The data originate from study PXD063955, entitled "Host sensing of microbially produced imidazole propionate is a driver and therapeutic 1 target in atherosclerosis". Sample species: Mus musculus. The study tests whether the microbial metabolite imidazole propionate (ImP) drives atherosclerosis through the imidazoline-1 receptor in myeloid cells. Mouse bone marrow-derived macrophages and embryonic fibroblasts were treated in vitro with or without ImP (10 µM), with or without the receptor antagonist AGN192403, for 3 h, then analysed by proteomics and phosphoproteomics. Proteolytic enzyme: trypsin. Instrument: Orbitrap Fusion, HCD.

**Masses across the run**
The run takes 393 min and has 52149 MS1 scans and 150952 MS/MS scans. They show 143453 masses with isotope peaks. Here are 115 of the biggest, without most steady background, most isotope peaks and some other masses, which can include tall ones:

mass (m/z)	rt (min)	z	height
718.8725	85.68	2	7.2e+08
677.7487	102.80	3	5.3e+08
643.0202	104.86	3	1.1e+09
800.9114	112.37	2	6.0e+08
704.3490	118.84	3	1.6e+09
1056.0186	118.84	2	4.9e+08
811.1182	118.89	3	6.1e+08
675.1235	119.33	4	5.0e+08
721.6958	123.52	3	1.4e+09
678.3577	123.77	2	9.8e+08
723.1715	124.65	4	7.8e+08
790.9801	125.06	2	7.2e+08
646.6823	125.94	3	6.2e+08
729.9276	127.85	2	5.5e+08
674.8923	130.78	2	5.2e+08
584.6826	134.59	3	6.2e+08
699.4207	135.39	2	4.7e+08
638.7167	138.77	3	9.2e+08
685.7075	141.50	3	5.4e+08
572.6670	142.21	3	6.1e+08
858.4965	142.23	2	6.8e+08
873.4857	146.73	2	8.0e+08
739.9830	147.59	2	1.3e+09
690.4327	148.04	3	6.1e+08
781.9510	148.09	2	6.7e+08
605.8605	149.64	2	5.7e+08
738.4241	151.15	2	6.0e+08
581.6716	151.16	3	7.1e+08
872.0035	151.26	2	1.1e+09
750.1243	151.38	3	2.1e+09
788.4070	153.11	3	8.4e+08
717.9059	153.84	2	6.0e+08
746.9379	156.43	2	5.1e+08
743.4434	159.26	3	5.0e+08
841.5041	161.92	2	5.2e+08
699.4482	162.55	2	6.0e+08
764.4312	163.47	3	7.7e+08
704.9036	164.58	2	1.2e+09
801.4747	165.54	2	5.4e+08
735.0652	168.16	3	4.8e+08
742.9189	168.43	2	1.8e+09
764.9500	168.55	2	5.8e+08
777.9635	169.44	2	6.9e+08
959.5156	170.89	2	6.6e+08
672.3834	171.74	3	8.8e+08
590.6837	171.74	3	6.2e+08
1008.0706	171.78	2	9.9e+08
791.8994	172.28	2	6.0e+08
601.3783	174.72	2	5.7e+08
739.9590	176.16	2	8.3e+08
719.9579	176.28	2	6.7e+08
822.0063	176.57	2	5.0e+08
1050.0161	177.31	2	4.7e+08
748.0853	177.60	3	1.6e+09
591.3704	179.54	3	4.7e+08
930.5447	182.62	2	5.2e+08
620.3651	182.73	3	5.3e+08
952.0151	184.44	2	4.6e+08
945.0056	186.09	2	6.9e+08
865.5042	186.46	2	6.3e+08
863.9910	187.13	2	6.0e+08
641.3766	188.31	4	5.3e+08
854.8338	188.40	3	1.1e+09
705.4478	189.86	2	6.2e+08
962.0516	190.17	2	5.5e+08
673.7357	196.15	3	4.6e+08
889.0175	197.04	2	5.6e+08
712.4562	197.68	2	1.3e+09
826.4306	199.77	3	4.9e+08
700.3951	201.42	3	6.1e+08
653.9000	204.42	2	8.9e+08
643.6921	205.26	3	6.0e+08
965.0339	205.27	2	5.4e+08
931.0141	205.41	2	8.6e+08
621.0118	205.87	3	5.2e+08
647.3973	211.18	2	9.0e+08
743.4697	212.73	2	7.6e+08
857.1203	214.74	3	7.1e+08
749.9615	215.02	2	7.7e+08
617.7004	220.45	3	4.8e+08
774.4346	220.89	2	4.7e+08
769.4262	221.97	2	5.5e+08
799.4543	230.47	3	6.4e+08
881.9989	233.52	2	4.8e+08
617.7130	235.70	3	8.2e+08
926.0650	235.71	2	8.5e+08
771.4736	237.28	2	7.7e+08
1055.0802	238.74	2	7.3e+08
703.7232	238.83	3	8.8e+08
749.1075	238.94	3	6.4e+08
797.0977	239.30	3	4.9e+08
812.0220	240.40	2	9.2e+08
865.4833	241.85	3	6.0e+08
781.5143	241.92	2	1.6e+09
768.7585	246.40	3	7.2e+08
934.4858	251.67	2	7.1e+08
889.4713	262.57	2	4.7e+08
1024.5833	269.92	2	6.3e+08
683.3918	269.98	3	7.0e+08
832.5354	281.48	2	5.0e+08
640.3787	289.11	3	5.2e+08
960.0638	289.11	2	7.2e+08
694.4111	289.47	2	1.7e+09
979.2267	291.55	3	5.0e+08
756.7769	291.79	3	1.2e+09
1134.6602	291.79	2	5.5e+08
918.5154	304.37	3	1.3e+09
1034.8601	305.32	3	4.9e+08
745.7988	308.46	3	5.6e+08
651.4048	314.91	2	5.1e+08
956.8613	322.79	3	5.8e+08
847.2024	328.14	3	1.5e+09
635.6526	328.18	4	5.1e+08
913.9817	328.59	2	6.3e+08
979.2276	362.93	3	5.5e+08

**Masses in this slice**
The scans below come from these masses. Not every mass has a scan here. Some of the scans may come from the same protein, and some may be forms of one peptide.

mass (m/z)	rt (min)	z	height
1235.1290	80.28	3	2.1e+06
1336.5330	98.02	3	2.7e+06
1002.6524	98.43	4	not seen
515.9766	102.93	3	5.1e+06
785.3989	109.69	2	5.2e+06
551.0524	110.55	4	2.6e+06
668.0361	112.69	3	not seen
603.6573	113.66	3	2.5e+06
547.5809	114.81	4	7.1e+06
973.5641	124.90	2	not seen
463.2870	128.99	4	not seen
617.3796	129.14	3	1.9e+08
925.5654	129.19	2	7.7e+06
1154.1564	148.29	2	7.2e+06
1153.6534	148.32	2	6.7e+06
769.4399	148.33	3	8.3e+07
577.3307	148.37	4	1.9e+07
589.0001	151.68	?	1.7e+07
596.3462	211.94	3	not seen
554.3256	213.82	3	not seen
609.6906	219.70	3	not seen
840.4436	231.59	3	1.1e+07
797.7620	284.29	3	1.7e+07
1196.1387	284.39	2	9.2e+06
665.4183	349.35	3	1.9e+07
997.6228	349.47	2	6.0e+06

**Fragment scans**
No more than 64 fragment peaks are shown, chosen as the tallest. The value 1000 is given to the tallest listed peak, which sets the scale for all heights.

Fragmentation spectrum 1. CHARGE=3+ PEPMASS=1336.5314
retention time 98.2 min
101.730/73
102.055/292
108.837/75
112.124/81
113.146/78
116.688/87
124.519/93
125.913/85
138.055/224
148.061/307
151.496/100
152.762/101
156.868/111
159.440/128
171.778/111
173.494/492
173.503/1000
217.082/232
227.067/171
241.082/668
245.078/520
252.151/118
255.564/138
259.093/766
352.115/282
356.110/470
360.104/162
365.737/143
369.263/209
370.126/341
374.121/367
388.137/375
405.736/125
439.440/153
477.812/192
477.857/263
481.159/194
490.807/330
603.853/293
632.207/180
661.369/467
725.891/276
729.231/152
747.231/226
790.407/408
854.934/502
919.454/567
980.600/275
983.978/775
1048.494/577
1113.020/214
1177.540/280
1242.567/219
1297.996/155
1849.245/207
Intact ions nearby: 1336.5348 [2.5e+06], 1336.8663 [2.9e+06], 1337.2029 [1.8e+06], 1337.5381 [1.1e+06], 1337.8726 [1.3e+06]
Best hit: (tmtpro)-K(tmtpro)NEPEDEEEEEEEEEEEDDEEEEEDEE (99%)
What each peak is: 148.061 = y1, 369.263 = b1++, 980.600 = b3, 490.807 = b3++, 603.853 = b5++, 661.369 = b6++, 725.891 = b7++, 790.407 = b8++, 854.934 = b9++, 919.454 = b10++, 983.978 = b11++, 1048.494 = b12++, 1113.020 = b13++, 1177.540 = b14++, 259.093 = y2-H2O, 374.121 = y3-H2O, 632.207 = y5-H2O, 217.082 = ED-CO internal, 227.067 = ED-H2O internal, 245.078 = ED internal, 360.104 = EDD internal, 370.126 = EEE-H2O internal, 388.137 = EEE internal, 102.055 = Imm-E

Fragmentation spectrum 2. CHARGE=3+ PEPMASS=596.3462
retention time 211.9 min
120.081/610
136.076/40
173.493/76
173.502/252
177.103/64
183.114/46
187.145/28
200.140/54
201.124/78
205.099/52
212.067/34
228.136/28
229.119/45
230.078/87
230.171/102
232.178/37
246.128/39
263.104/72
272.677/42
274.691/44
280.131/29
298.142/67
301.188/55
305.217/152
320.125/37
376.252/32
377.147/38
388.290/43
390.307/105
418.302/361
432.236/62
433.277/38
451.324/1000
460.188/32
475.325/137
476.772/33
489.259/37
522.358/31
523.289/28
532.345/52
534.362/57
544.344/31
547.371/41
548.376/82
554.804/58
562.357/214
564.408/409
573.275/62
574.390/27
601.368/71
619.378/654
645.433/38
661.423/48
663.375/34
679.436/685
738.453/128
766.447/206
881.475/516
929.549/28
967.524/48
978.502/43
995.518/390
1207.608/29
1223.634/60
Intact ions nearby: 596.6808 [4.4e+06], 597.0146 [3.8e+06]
Best hit: (tmtpro)-IGSGFDNIDIK(tmtpro) (99%)
What each peak is: 451.324 = y1, 564.408 = y2, 679.436 = y3, 418.302 = b1, 475.325 = b2, 562.357 = b3, 619.378 = b4, 766.447 = b5, 881.475 = b6, 995.518 = b7, 1223.634 = b9, 661.423 = y3-H2O, 544.344 = b3-H2O, 601.368 = b4-H2O, 390.307 = a1, 534.362 = a3, 738.453 = a5, 967.524 = a7, 177.103 = GF-CO internal, 200.140 = NI-CO internal, 201.124 = ID-CO internal, 205.099 = GF internal, 228.136 = NI internal, 229.119 = ID internal, 230.078 = DN internal, 263.104 = FD internal, 320.125 = GFD internal, 377.147 = FDN internal, 120.081 = Imm-F, 305.217 = intact tag

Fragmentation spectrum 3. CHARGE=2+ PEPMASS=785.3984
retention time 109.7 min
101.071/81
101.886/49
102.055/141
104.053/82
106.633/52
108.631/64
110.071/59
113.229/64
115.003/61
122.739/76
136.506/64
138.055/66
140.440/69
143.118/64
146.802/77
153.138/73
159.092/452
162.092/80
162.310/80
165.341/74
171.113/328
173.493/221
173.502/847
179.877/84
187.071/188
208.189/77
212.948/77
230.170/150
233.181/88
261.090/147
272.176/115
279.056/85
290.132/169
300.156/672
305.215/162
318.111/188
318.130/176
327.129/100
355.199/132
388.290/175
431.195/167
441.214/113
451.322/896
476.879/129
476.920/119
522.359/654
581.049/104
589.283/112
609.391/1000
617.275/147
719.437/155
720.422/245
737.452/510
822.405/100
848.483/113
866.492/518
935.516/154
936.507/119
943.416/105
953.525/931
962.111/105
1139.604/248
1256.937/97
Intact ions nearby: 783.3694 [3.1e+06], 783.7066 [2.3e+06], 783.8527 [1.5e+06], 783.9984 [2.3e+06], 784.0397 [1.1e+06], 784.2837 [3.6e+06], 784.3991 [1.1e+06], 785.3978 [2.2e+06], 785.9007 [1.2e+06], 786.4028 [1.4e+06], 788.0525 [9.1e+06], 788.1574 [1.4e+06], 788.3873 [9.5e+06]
Best hit: LGEMWSEQSAK(tmtpro) (99%)
What each peak is: 451.322 = y1, 522.359 = y2, 609.391 = y3, 737.452 = y4, 866.492 = y5, 953.525 = y6, 1139.604 = y7, 171.113 = b2, 300.156 = b3, 431.195 = b4, 617.275 = b5, 719.437 = y4-H2O, 720.422 = y4-NH3, 848.483 = y5-H2O, 935.516 = y6-H2O, 936.507 = y6-NH3, 143.118 = a2, 589.283 = a5, 187.071 = GE internal, 261.090 = EM internal, 290.132 = MW-CO internal, 318.111 = GEM internal, 318.130 = MW internal, 101.071 = Imm-Q, 102.055 = Imm-E, 104.053 = Imm-M, 159.092 = Imm-W, 305.215 = intact tag

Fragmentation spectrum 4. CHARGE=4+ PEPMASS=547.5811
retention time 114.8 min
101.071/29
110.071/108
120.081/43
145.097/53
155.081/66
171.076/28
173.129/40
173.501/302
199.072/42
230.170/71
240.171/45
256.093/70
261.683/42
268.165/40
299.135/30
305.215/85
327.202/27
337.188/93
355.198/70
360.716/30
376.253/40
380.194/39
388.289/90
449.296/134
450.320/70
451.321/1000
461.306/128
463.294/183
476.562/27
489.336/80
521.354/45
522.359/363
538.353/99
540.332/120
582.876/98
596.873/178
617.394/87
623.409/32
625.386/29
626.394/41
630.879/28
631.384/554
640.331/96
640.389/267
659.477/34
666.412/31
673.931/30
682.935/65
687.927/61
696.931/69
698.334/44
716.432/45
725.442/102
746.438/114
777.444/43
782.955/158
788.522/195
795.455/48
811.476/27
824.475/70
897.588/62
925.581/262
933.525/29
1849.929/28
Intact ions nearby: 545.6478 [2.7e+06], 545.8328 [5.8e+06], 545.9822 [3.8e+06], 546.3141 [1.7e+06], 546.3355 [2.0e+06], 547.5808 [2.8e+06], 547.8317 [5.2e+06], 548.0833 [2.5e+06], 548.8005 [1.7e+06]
Best hit: IK(tmtpro)IEHPGLSIGDTAK(tmtpro) (99%)
What each peak is: 451.321 = y1, 522.359 = y2, 261.683 = y2++, 623.409 = y3, 795.455 = y5, 659.477 = b3, 788.522 = b4, 925.581 = b5, 463.294 = b5++, 540.332 = b7++, 596.873 = b8++, 640.389 = b9++, 696.931 = b10++, 725.442 = b11++, 782.955 = b12++, 360.716 = y4-H2O++, 777.444 = y5-H2O, 631.384 = b9-H2O++, 687.927 = b10-H2O++, 716.432 = b11-H2O++, 824.475 = b13-H2O++, 897.588 = a5, 155.081 = PG internal, 268.165 = PGL internal, 355.198 = PGLS internal, 380.194 = IEH internal, 110.071 = Imm-H, 305.215 = intact tag

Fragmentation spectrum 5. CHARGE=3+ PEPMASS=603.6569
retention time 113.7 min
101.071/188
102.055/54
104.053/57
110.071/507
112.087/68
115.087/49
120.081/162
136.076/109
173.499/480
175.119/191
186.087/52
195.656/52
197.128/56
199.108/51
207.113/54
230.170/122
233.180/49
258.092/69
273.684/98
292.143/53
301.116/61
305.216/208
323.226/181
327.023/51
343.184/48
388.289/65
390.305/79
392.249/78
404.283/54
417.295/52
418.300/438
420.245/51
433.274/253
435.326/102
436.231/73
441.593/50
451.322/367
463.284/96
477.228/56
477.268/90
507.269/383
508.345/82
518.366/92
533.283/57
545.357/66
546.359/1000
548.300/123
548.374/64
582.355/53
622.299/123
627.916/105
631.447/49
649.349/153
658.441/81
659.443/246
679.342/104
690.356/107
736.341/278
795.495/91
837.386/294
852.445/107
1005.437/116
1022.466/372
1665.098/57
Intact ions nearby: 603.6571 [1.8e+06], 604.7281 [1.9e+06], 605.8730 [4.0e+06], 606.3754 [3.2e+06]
Best hit: (tmtpro)-LQIQGQTNDANFR (99%)
What each peak is: 175.119 = y1, 436.231 = y3, 507.269 = y4, 622.299 = y5, 736.341 = y6, 837.386 = y7, 1022.466 = y9, 418.300 = b1, 546.359 = b2, 659.443 = b3, 1005.437 = y9-NH3, 390.305 = a1, 518.366 = a2, 631.447 = a3, 186.087 = QG internal, 301.116 = NDA internal, 101.071 = Imm-Q, 112.087 = Imm-R-NH3, 120.081 = Imm-F, 305.216 = intact tag

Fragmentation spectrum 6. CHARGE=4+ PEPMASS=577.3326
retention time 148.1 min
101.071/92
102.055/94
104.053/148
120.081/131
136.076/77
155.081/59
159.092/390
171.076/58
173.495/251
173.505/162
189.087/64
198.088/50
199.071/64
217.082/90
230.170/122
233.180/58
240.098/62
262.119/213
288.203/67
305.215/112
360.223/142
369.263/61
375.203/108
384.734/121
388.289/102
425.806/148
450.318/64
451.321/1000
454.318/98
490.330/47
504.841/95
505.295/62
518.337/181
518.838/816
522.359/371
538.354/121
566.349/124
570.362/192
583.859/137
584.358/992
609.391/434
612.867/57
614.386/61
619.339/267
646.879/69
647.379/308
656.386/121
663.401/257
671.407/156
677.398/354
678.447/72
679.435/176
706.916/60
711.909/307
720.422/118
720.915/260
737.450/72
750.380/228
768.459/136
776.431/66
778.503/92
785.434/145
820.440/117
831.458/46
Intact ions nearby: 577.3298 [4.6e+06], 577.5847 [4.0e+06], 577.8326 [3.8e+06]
Compared with scan 3, the neutral mass is about 736.52 Da heavier. Shared peaks include scan 3's y1, y2, y3 and y4.
Best hit: (tmtpro)-K(tmtpro)LGEMWSEQSAK(tmtpro) (99%)
What each peak is: 451.321 = y1, 522.359 = y2, 609.391 = y3, 737.450 = y4, 369.263 = b1++, 425.806 = b2++, 454.318 = b3++, 518.838 = b4++, 584.358 = b5++, 677.398 = b6++, 720.915 = b7++, 785.434 = b8++, 720.422 = y4-NH3, 360.223 = y4-H2O++, 711.909 = b7-H2O++, 776.431 = b8-H2O++, 189.087 = SE-CO internal, 199.071 = SE-H2O internal, 217.082 = SE internal, 101.071 = Imm-Q, 102.055 = Imm-E, 104.053 = Imm-M, 159.092 = Imm-W, 305.215 = intact tag

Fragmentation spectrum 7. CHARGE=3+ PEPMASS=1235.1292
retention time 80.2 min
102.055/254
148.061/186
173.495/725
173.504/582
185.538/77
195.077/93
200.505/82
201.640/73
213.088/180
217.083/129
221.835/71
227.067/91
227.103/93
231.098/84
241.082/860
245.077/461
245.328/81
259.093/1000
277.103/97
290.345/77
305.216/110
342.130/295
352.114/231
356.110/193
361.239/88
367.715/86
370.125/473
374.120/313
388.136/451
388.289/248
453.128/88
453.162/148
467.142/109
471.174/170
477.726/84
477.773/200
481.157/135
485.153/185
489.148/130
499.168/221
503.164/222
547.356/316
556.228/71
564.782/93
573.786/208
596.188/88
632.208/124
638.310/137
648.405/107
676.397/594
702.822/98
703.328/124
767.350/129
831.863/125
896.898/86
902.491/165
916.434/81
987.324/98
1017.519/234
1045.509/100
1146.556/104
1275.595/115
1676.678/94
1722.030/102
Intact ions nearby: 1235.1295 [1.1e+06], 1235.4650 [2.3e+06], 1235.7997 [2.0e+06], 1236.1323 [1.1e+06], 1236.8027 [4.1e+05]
Relative to scan 1, the neutral mass is about 304.21 Da lighter. The peaks in common include that scan's y1. Shifted by that mass, divided by the ion's charge: scan 1's b3 to 676.397, b7++ to 573.786, b8++ to 638.310, b9++ to 702.822, b10++ to 767.350.
Best hit: K(tmtpro)NEPEDEEEEEEEEEEEDDEEEEEDEE (55%) or (tmtpro)-KNEPEDEEEEEEEEEEEDDEEEEEDEE (30%)
Positional isomers that this scan does not fully resolve.
What each peak is under the best match: 148.061 = y1, 277.103 = y2, 547.356 = b2, 676.397 = b3, 902.491 = b5, 1017.519 = b6, 1146.556 = b7, 573.786 = b7++, 1275.595 = b8, 638.310 = b8++, 702.822 = b9++, 767.350 = b10++, 831.863 = b11++, 259.093 = y2-H2O, 374.120 = y3-H2O, 503.164 = y4-H2O, 632.208 = y5-H2O, 564.782 = b7-H2O++, 648.405 = a3, 342.130 = PED internal, 370.125 = EEE-H2O internal, 388.136 = EEE internal, 471.174 = EPED internal, 489.148 = EEDD internal, 102.055 = Imm-E, 305.216 = intact tag, 703.328 = b9++ M+1

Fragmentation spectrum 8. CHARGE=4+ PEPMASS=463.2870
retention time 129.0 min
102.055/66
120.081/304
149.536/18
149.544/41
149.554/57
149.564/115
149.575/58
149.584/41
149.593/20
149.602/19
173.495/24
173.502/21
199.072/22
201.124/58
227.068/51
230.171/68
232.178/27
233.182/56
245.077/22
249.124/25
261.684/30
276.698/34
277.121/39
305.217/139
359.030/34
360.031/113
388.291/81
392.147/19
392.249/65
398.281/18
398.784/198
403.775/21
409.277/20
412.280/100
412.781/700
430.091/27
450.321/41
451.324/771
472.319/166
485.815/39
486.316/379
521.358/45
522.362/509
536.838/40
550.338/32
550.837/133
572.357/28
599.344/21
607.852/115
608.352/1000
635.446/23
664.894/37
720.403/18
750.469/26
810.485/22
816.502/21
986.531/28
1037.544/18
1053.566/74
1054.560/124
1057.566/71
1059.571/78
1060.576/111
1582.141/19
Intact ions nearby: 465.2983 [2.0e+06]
Best hit: (tmtpro)-SK(tmtpro)FEDLAK(tmtpro) (99%)
What each peak is: 451.324 = y1, 522.362 = y2, 261.684 = y2++, 635.446 = y3, 750.469 = y4, 392.249 = b1, 412.781 = b2++, 486.316 = b3++, 550.837 = b4++, 608.352 = b5++, 664.894 = b6++, 403.775 = b2-H2O++, 599.344 = b5-H2O++, 227.068 = ED-H2O internal, 245.077 = ED internal, 249.124 = FE-CO internal, 277.121 = FE internal, 392.147 = FED internal, 102.055 = Imm-E, 120.081 = Imm-F, 305.217 = intact tag

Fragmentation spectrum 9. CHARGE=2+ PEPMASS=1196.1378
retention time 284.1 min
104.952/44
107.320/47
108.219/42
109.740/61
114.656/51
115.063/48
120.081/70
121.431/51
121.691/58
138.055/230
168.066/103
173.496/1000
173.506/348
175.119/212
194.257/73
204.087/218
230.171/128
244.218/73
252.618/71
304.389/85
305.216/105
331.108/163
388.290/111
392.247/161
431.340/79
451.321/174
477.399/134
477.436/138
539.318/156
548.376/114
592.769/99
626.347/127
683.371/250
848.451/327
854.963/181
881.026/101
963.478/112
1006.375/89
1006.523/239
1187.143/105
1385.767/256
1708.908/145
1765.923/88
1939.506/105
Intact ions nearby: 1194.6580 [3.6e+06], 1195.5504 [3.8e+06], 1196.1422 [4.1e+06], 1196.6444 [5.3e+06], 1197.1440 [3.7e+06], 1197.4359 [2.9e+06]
Best hit: (tmtpro)-SFSGPPEPVLLDSSSILADR (90%)
What each peak is: 175.119 = y1, 848.451 = y8, 963.478 = y9, 1385.767 = y13, 1708.908 = y16, 854.963 = y16++, 392.247 = b1, 539.318 = b2, 626.347 = b3, 683.371 = b4, 1006.523 = b7, 1187.143 = p-H2O++, 120.081 = Imm-F, 305.216 = intact tag

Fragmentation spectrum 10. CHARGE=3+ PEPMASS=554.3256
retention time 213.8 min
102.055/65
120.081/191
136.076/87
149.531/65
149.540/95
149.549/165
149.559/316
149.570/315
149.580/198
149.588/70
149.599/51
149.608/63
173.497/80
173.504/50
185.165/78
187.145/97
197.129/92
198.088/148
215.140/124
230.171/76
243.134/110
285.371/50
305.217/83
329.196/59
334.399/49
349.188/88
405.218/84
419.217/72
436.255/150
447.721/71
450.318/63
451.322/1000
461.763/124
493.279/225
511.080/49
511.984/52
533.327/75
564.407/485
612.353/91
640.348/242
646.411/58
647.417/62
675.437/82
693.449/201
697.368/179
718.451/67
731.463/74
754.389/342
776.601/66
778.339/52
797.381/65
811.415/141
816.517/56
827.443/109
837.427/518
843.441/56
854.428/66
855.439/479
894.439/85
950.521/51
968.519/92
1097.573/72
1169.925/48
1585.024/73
Best hit: (tmtpro)-MGFGGTLEIK(tmtpro) (99%)
What each peak is: 451.322 = y1, 564.407 = y2, 693.449 = y3, 436.255 = b1, 493.279 = b2, 640.348 = b3, 697.368 = b4, 754.389 = b5, 855.439 = b6, 968.519 = b7, 1097.573 = b8, 675.437 = y3-H2O, 837.427 = b6-H2O, 950.521 = b7-H2O, 612.353 = a3, 827.443 = a6, 187.145 = TL-CO internal, 197.129 = TL-H2O internal, 215.140 = TL internal, 243.134 = LE internal, 102.055 = Imm-E, 120.081 = Imm-F, 305.217 = intact tag

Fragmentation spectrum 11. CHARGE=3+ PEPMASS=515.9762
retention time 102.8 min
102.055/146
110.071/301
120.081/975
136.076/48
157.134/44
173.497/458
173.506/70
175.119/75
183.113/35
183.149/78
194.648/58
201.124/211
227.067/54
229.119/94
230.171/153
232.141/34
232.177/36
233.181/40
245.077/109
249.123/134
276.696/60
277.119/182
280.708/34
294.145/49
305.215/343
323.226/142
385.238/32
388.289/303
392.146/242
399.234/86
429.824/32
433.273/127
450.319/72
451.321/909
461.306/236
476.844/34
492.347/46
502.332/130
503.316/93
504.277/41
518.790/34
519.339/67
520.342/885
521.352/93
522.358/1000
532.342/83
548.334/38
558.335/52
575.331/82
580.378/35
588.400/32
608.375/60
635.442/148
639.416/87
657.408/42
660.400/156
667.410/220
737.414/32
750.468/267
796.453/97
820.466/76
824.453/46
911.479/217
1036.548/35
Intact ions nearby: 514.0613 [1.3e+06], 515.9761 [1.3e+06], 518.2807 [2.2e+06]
Compared with scan 8, the neutral mass is about 304.21 Da lighter. Recurring here: that scan's y1, y2, y3 and y4.
Best hit: SK(tmtpro)FEDLAK(tmtpro) (99%)
What each peak is: 451.321 = y1, 522.358 = y2, 635.442 = y3, 750.468 = y4, 520.342 = b2, 667.410 = b3, 796.453 = b4, 911.479 = b5, 502.332 = b2-H2O, 503.316 = b2-NH3, 504.277 = b6-NH3++, 492.347 = a2, 639.416 = a3, 201.124 = DL-CO internal, 227.067 = ED-H2O internal, 229.119 = DL internal, 245.077 = ED internal, 249.123 = FE-CO internal, 277.119 = FE internal, 392.146 = FED internal, 580.378 = K(tmtpro)F internal, 824.453 = K(tmtpro)FED internal, 102.055 = Imm-E, 120.081 = Imm-F, 305.215 = intact tag

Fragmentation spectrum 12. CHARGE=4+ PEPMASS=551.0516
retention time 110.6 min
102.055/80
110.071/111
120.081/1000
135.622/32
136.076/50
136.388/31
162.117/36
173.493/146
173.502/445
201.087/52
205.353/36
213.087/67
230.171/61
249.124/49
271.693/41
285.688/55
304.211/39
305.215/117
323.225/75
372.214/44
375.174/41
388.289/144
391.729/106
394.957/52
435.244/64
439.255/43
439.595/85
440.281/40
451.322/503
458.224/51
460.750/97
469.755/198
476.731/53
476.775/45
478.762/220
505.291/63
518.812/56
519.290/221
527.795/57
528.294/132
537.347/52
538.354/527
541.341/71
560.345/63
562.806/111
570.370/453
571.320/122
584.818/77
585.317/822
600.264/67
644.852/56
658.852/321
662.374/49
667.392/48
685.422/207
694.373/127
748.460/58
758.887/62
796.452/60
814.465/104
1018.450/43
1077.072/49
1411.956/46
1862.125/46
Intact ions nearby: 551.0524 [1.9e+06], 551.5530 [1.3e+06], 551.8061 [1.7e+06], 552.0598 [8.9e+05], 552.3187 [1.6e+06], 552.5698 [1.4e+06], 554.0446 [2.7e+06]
Best hit: K(tmtpro)HPDSSVNFAEFSK(tmtpro) (70%) or (tmtpro)-KHPDSSVNFAEFSK(tmtpro) (30%)
Positional isomers that this scan does not fully resolve.
What each peak is under the best match: 451.322 = y1, 538.354 = y2, 685.422 = y3, 814.465 = y4, 570.370 = b2, 285.688 = b2++, 391.729 = b4++, 435.244 = b5++, 478.762 = b6++, 528.294 = b7++, 585.317 = b8++, 658.852 = b9++, 694.373 = b10++, 758.887 = b11++, 796.452 = y4-H2O, 469.755 = b6-H2O++, 519.290 = b7-H2O++, 201.087 = AE internal, 213.087 = PD internal, 600.264 = PDSSVN internal, 102.055 = Imm-E, 110.071 = Imm-H, 120.081 = Imm-F, 305.215 = intact tag

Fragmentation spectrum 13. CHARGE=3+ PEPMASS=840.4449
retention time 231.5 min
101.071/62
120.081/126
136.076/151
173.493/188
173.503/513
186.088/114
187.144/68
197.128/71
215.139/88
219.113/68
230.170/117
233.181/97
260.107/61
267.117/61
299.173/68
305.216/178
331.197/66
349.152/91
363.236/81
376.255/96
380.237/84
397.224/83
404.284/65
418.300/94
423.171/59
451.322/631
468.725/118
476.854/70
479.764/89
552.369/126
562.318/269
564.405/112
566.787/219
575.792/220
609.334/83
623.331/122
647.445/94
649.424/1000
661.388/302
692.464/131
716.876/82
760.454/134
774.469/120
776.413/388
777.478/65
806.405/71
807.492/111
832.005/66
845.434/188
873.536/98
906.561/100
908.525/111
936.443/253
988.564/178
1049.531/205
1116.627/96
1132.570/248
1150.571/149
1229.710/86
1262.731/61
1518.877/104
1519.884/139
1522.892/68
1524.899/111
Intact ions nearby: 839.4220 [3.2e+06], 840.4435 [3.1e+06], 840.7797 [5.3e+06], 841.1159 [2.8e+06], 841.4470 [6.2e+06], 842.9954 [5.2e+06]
Best hit: (tmtpro)-AADVDC(cam)LTLGQYMQPTK(tmtpro) (99%)
What each peak is: 451.322 = y1, 552.369 = y2, 649.424 = y3, 777.478 = y4, 908.525 = y5, 376.255 = b1, 562.318 = b3, 661.388 = b4, 776.413 = b5, 936.443 = b6, 1049.531 = b7, 1150.571 = b8, 760.454 = y4-NH3, 380.237 = y4-H2O++, 1132.570 = b8-H2O, 186.088 = GQ internal, 187.144 = LT-CO internal, 197.128 = LT-H2O internal, 215.139 = LT internal, 260.107 = MQ internal, 299.173 = LGQ internal, 349.152 = GQY internal, 423.171 = QYM internal, 101.071 = Imm-Q, 136.076 = Imm-Y, 305.216 = intact tag

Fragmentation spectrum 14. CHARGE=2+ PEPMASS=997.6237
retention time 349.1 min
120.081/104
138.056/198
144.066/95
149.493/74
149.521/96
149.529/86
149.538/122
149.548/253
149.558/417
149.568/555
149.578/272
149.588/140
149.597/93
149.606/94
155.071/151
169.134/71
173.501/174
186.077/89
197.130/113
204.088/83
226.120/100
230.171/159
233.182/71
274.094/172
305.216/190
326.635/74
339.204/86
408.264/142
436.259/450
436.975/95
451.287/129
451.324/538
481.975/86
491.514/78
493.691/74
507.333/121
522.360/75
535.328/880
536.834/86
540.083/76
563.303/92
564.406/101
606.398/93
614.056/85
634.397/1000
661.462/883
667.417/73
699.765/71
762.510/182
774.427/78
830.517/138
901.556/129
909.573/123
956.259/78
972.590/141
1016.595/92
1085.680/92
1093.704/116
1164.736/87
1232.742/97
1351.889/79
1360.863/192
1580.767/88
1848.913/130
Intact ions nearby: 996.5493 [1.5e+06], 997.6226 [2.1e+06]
Best hit: (tmtpro)-MVVPVAALFTPLK(tmtpro) (99%)
What each peak is: 451.324 = y1, 564.406 = y2, 661.462 = y3, 762.510 = y4, 909.573 = y5, 1093.704 = y7, 1164.736 = y8, 1360.863 = y10, 436.259 = b1, 535.328 = b2, 634.397 = b3, 830.517 = b5, 901.556 = b6, 972.590 = b7, 1085.680 = b8, 1232.742 = b9, 408.264 = a1, 507.333 = a2, 606.398 = a3, 169.134 = VP-CO internal, 197.130 = VP internal, 339.204 = PVAA internal, 120.081 = Imm-F, 305.216 = intact tag

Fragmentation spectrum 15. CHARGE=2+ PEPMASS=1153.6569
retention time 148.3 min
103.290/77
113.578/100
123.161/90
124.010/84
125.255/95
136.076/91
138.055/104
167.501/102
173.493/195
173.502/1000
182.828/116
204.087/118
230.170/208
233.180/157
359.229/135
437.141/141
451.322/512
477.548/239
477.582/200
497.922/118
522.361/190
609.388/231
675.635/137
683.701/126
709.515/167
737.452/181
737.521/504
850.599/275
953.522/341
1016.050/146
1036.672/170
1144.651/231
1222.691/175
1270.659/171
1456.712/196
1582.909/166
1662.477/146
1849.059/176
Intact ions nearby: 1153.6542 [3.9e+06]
Same neutral mass as scan 6, at another charge and at about the same time. Recurring here: that scan's y1, y2, y3 and y4.
Best hit: (tmtpro)-K(tmtpro)LGEMWSEQSAK(tmtpro) (99%)
What each peak is: 451.322 = y1, 522.361 = y2, 609.388 = y3, 737.452 = y4, 953.522 = y6, 1270.659 = y8, 1456.712 = y10, 737.521 = b1, 850.599 = b2, 1036.672 = b4, 1144.651 = p-H2O++

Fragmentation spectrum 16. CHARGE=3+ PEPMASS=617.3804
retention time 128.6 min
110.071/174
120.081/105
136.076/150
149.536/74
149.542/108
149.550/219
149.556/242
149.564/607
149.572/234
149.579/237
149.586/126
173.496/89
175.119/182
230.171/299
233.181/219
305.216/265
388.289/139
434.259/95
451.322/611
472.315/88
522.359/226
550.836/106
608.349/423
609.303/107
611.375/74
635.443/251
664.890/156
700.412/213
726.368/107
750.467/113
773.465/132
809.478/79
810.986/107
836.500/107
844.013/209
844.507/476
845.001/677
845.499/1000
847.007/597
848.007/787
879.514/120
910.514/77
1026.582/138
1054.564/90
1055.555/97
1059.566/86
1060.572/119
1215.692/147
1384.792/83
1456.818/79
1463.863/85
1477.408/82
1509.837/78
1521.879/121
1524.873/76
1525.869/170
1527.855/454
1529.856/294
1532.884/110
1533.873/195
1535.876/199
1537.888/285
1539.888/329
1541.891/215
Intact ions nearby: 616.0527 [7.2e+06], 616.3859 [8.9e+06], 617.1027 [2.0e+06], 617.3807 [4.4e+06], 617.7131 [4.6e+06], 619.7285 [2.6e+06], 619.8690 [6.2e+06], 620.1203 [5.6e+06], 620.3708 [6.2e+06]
Same neutral mass as scan 8, at another charge and at about the same time. The peaks in common include scan 8's b4++, b5++, b6++, y1, y2, y3 and y4.
Best hit: (tmtpro)-SK(tmtpro)FEDLAK(tmtpro) (99%)
What each peak is: 451.322 = y1, 522.359 = y2, 635.443 = y3, 750.467 = y4, 879.514 = y5, 1026.582 = y6, 550.836 = b4++, 1215.692 = b5, 608.349 = b5++, 664.890 = b6++, 700.412 = b7++, 611.375 = p-H2O+++, 120.081 = Imm-F, 305.216 = intact tag

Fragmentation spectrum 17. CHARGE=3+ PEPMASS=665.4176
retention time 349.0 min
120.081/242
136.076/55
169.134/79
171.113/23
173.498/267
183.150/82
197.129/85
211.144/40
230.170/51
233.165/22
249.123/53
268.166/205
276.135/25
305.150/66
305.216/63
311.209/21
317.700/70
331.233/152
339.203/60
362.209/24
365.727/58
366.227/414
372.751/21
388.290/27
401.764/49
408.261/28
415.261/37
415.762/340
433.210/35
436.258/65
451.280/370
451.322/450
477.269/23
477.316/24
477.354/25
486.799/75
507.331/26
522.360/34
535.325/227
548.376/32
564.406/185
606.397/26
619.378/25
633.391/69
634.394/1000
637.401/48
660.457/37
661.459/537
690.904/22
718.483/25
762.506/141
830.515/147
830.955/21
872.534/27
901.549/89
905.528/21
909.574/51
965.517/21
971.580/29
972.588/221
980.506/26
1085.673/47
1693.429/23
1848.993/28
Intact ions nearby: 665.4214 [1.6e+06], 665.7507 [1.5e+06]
Same neutral mass as scan 14, at another charge and at about the same time. The peaks in common include scan 14's b6, b7, b8, y1, y2, y3, y4 and y5.
Best hit: (tmtpro)-MVVPVAALFTPLK(tmtpro) (99%)
What each peak is: 451.322 = y1, 564.406 = y2, 661.459 = y3, 331.233 = y3++, 762.506 = y4, 909.574 = y5, 436.258 = b1, 535.325 = b2, 634.394 = b3, 830.515 = b5, 901.549 = b6, 972.588 = b7, 1085.673 = b8, 372.751 = y4-H2O++, 408.261 = a1, 507.331 = a2, 606.397 = a3, 169.134 = VP-CO internal, 171.113 = VA internal, 183.150 = PL-CO internal, 197.129 = VP internal, 211.144 = PL internal, 249.123 = FT internal, 268.166 = PVA internal, 339.203 = PVAA internal, 362.209 = LFT internal, 120.081 = Imm-F, 305.216 = intact tag

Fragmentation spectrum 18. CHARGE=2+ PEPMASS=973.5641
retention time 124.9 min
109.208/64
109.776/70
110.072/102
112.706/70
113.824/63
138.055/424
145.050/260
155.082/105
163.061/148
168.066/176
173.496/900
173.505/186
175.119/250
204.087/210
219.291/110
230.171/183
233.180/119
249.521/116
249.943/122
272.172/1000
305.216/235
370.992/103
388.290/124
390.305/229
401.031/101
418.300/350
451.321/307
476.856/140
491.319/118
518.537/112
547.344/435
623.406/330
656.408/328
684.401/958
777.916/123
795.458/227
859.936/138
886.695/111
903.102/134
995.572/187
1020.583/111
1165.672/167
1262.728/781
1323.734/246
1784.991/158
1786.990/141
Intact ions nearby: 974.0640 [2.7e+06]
Relative to scan 4, this peptide measures about 241.18 Da lighter. The peaks in common include scan 4's y1, y3 and y5. Shifted by that mass: scan 4's b3 to 418.300 (b1 here), b4 to 547.344 (b2 here), b5 to 684.401 (b3 here).
Best hit: (tmtpro)-IEHPGLSIGDTAK(tmtpro) (99%)
What each peak is: 451.321 = y1, 623.406 = y3, 795.458 = y5, 995.572 = y7, 1165.672 = y9, 1262.728 = y10, 418.300 = b1, 547.344 = b2, 684.401 = b3, 1323.734 = b10, 1020.583 = b7-H2O, 390.305 = a1, 656.408 = a3, 155.082 = PG internal, 110.072 = Imm-H, 305.216 = intact tag

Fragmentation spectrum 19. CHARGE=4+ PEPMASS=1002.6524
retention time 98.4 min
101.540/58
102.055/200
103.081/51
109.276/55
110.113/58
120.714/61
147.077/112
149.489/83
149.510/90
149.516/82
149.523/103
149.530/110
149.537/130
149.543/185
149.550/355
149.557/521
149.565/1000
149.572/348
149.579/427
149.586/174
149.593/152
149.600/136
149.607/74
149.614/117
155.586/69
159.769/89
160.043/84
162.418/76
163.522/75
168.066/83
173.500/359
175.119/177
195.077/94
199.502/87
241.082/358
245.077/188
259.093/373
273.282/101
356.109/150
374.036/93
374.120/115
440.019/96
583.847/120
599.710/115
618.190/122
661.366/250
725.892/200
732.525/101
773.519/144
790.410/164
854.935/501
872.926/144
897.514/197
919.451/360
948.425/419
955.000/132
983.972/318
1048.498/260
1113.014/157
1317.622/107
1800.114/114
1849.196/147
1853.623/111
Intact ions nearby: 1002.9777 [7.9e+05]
Same neutral mass as scan 1, in a different charge state and at about the same time. Recurring here: scan 1's b6++, b7++, b8++, b9++, b10++, b11++, b12++ and b13++.
Best hit: (tmtpro)-K(tmtpro)NEPEDEEEEEEEEEEEDDEEEEEDEE (90%)
What each peak is: 661.366 = b6++, 725.892 = b7++, 790.410 = b8++, 854.935 = b9++, 919.451 = b10++, 983.972 = b11++, 1048.498 = b12++, 1113.014 = b13++, 259.093 = y2-H2O, 374.120 = y3-H2O, 102.055 = Imm-E

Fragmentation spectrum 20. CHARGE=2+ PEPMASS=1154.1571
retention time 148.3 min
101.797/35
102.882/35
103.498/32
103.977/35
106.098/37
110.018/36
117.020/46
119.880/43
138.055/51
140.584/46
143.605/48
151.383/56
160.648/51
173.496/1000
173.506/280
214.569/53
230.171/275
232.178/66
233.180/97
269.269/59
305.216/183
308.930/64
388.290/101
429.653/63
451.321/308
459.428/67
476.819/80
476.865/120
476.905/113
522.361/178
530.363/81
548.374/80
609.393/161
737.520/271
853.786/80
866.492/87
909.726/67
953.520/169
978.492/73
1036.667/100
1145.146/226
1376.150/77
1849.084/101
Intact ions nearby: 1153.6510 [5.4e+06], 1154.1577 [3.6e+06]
Best hit: (tmtpro)-K(tmtpro)LGEMWSEQSAK(tmtpro) with an M+1 precursor (99%)
What each peak is: 451.321 = y1, 522.361 = y2, 609.393 = y3, 866.492 = y5, 953.520 = y6, 737.520 = b1, 1036.667 = b4, 1145.146 = p-NH3++, 305.216 = intact tag

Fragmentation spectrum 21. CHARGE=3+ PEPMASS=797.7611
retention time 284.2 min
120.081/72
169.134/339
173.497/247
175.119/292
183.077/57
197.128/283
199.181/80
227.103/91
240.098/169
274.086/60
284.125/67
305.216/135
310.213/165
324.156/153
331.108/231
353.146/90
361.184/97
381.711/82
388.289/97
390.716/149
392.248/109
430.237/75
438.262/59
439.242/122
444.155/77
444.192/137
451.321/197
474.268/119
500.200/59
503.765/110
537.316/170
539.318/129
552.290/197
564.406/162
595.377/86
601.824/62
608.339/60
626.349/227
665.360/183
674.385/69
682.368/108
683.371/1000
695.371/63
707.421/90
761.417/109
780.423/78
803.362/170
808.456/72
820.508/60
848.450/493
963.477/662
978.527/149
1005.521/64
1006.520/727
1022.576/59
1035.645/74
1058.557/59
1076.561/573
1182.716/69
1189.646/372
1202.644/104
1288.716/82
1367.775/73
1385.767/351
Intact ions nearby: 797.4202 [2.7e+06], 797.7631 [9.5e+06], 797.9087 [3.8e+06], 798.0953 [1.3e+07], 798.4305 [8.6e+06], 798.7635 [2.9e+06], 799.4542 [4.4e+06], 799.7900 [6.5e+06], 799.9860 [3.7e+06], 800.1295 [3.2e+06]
The same neutral mass as scan 9, in a different charge state and at about the same time. Recurring here: scan 9's b2, b3, b4, b7, y1, y8, y9 and y13.
Best hit: (tmtpro)-SFSGPPEPVLLDSSSILADR (99%)
What each peak is: 175.119 = y1, 361.184 = y3, 474.268 = y4, 674.385 = y6, 761.417 = y7, 848.450 = y8, 963.477 = y9, 1076.561 = y10, 1189.646 = y11, 1288.716 = y12, 1385.767 = y13, 392.248 = b1, 539.318 = b2, 626.349 = b3, 683.371 = b4, 780.423 = b5, 1006.520 = b7, 1202.644 = b9, 1058.557 = y10-H2O, 608.339 = b3-H2O, 665.360 = b4-H2O, 978.527 = a7, 169.134 = PV-CO internal, 197.128 = PV internal, 227.103 = PE internal, 310.213 = PVL internal, 324.156 = PPE internal, 120.081 = Imm-F, 305.216 = intact tag

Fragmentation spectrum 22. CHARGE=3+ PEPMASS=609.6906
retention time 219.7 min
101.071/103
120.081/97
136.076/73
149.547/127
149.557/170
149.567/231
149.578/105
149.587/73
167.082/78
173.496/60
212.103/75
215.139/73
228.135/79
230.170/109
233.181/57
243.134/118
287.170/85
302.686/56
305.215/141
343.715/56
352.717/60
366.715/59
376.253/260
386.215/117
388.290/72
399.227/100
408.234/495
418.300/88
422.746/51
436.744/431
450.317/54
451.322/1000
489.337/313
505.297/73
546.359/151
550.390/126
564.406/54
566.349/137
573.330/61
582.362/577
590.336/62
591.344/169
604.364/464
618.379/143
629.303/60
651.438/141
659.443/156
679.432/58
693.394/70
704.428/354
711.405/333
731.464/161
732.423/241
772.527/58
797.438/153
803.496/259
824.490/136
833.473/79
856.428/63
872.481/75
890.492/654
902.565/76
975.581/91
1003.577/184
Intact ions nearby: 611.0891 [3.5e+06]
Best hit: (tmtpro)-ALDQTGLLEMK(tmtpro) (99%)
What each peak is: 451.322 = y1, 582.362 = y2, 711.405 = y3, 824.490 = y4, 376.253 = b1, 489.337 = b2, 604.364 = b3, 732.423 = b4, 833.473 = b5, 890.492 = b6, 1003.577 = b7, 693.394 = y3-H2O, 872.481 = b6-H2O, 704.428 = a4, 975.581 = a7, 215.139 = LE-CO internal, 243.134 = LE internal, 101.071 = Imm-Q, 305.215 = intact tag

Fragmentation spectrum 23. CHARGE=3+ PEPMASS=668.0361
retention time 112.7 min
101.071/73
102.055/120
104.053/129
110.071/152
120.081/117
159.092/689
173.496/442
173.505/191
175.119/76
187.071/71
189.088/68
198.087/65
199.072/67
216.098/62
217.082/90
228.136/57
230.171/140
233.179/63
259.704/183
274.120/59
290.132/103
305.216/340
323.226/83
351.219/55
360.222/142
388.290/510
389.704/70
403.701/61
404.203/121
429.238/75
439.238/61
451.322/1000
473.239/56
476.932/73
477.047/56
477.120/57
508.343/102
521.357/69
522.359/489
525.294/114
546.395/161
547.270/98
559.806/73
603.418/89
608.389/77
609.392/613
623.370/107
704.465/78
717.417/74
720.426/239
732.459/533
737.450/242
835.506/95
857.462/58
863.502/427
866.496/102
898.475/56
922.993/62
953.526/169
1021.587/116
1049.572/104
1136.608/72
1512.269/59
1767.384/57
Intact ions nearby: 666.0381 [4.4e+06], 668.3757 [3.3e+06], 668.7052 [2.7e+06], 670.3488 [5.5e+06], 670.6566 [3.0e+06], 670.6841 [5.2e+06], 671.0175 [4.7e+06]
Against scan 15, the neutral mass is about 304.21 Da lighter. Shared peaks include scan 15's y1, y2, y3, y4 and y6. Shifted by that mass: scan 15's b2 to 546.395, b4 to 732.459.
Best hit: K(tmtpro)LGEMWSEQSAK(tmtpro) (98%)
What each peak is: 451.322 = y1, 522.359 = y2, 609.392 = y3, 737.450 = y4, 866.496 = y5, 953.526 = y6, 546.395 = b2, 603.418 = b3, 732.459 = b4, 863.502 = b5, 1049.572 = b6, 525.294 = b6++, 1136.608 = b7, 720.426 = y4-NH3, 360.222 = y4-H2O++, 559.806 = b7-H2O++, 704.465 = a4, 835.506 = a5, 1021.587 = a6, 187.071 = GE internal, 189.088 = SE-CO internal, 198.087 = QS-H2O internal, 199.072 = SE-H2O internal, 216.098 = QS internal, 217.082 = SE internal, 274.120 = WS internal, 101.071 = Imm-Q, 102.055 = Imm-E, 104.053 = Imm-M, 159.092 = Imm-W, 305.216 = intact tag

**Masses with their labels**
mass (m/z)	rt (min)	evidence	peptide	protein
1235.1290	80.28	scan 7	K(tmtpro)NEPEDEEEEEEEEEEEDDEEEEEDEE (site uncertain)	Hmgb2
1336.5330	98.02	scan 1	(tmtpro)-K(tmtpro)NEPEDEEEEEEEEEEEDDEEEEEDEE	Hmgb2
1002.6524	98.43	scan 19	(tmtpro)-K(tmtpro)NEPEDEEEEEEEEEEEDDEEEEEDEE	Hmgb2
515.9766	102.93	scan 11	SK(tmtpro)FEDLAK(tmtpro)	Hmgb2
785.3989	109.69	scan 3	LGEMWSEQSAK(tmtpro)	Hmgb2
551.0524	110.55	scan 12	K(tmtpro)HPDSSVNFAEFSK(tmtpro) (site uncertain)	Hmgb2
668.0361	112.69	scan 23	K(tmtpro)LGEMWSEQSAK(tmtpro)	Hmgb2
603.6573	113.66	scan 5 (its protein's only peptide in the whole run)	(tmtpro)-LQIQGQTNDANFR	Slc25a30 (rests on one peptide)
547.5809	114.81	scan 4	IK(tmtpro)IEHPGLSIGDTAK(tmtpro)	Hmgb2
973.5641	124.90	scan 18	(tmtpro)-IEHPGLSIGDTAK(tmtpro)	Hmgb2
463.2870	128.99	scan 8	(tmtpro)-SK(tmtpro)FEDLAK(tmtpro)	Hmgb2
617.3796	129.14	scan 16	(tmtpro)-SK(tmtpro)FEDLAK(tmtpro)	Hmgb2
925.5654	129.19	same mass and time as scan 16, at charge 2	(tmtpro)-SK(tmtpro)FEDLAK(tmtpro)	Hmgb2
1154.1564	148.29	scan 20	(tmtpro)-K(tmtpro)LGEMWSEQSAK(tmtpro) with an M+1 precursor	Hmgb2
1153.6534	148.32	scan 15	(tmtpro)-K(tmtpro)LGEMWSEQSAK(tmtpro)	Hmgb2
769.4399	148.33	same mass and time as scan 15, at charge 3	(tmtpro)-K(tmtpro)LGEMWSEQSAK(tmtpro)	Hmgb2
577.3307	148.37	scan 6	(tmtpro)-K(tmtpro)LGEMWSEQSAK(tmtpro)	Hmgb2
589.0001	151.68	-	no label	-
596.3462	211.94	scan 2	(tmtpro)-IGSGFDNIDIK(tmtpro)	Ctbp1
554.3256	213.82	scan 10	(tmtpro)-MGFGGTLEIK(tmtpro)	Sec23a
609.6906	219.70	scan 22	(tmtpro)-ALDQTGLLEMK(tmtpro)	Sec23a (or a close relative)
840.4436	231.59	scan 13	(tmtpro)-AADVDC(cam)LTLGQYMQPTK(tmtpro)	Lias
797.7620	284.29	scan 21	(tmtpro)-SFSGPPEPVLLDSSSILADR	Sec23a
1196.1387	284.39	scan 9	(tmtpro)-SFSGPPEPVLLDSSSILADR	Sec23a
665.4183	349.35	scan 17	(tmtpro)-MVVPVAALFTPLK(tmtpro)	Sec23a
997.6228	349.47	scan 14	(tmtpro)-MVVPVAALFTPLK(tmtpro)	Sec23a

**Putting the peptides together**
- Scans 1, 3, 4, 6, 7, 8, 11, 12, 15, 16, 18, 19, 20 and 23: 7 peptides of High mobility group protein B2 (Hmgb2, P30681). These scans cover residues 30-43, 58-65, 113-139 and 184-210 of its 210 residues.
- Scans 9, 10, 14, 17, 21 and 22: 4 peptides of Protein transport protein Sec23A (Sec23a, Q01405). These scans cover residues 34-46, 351-361, 400-409 and 627-646 of its 765 residues. 1 of the peptides could also come from a close relative.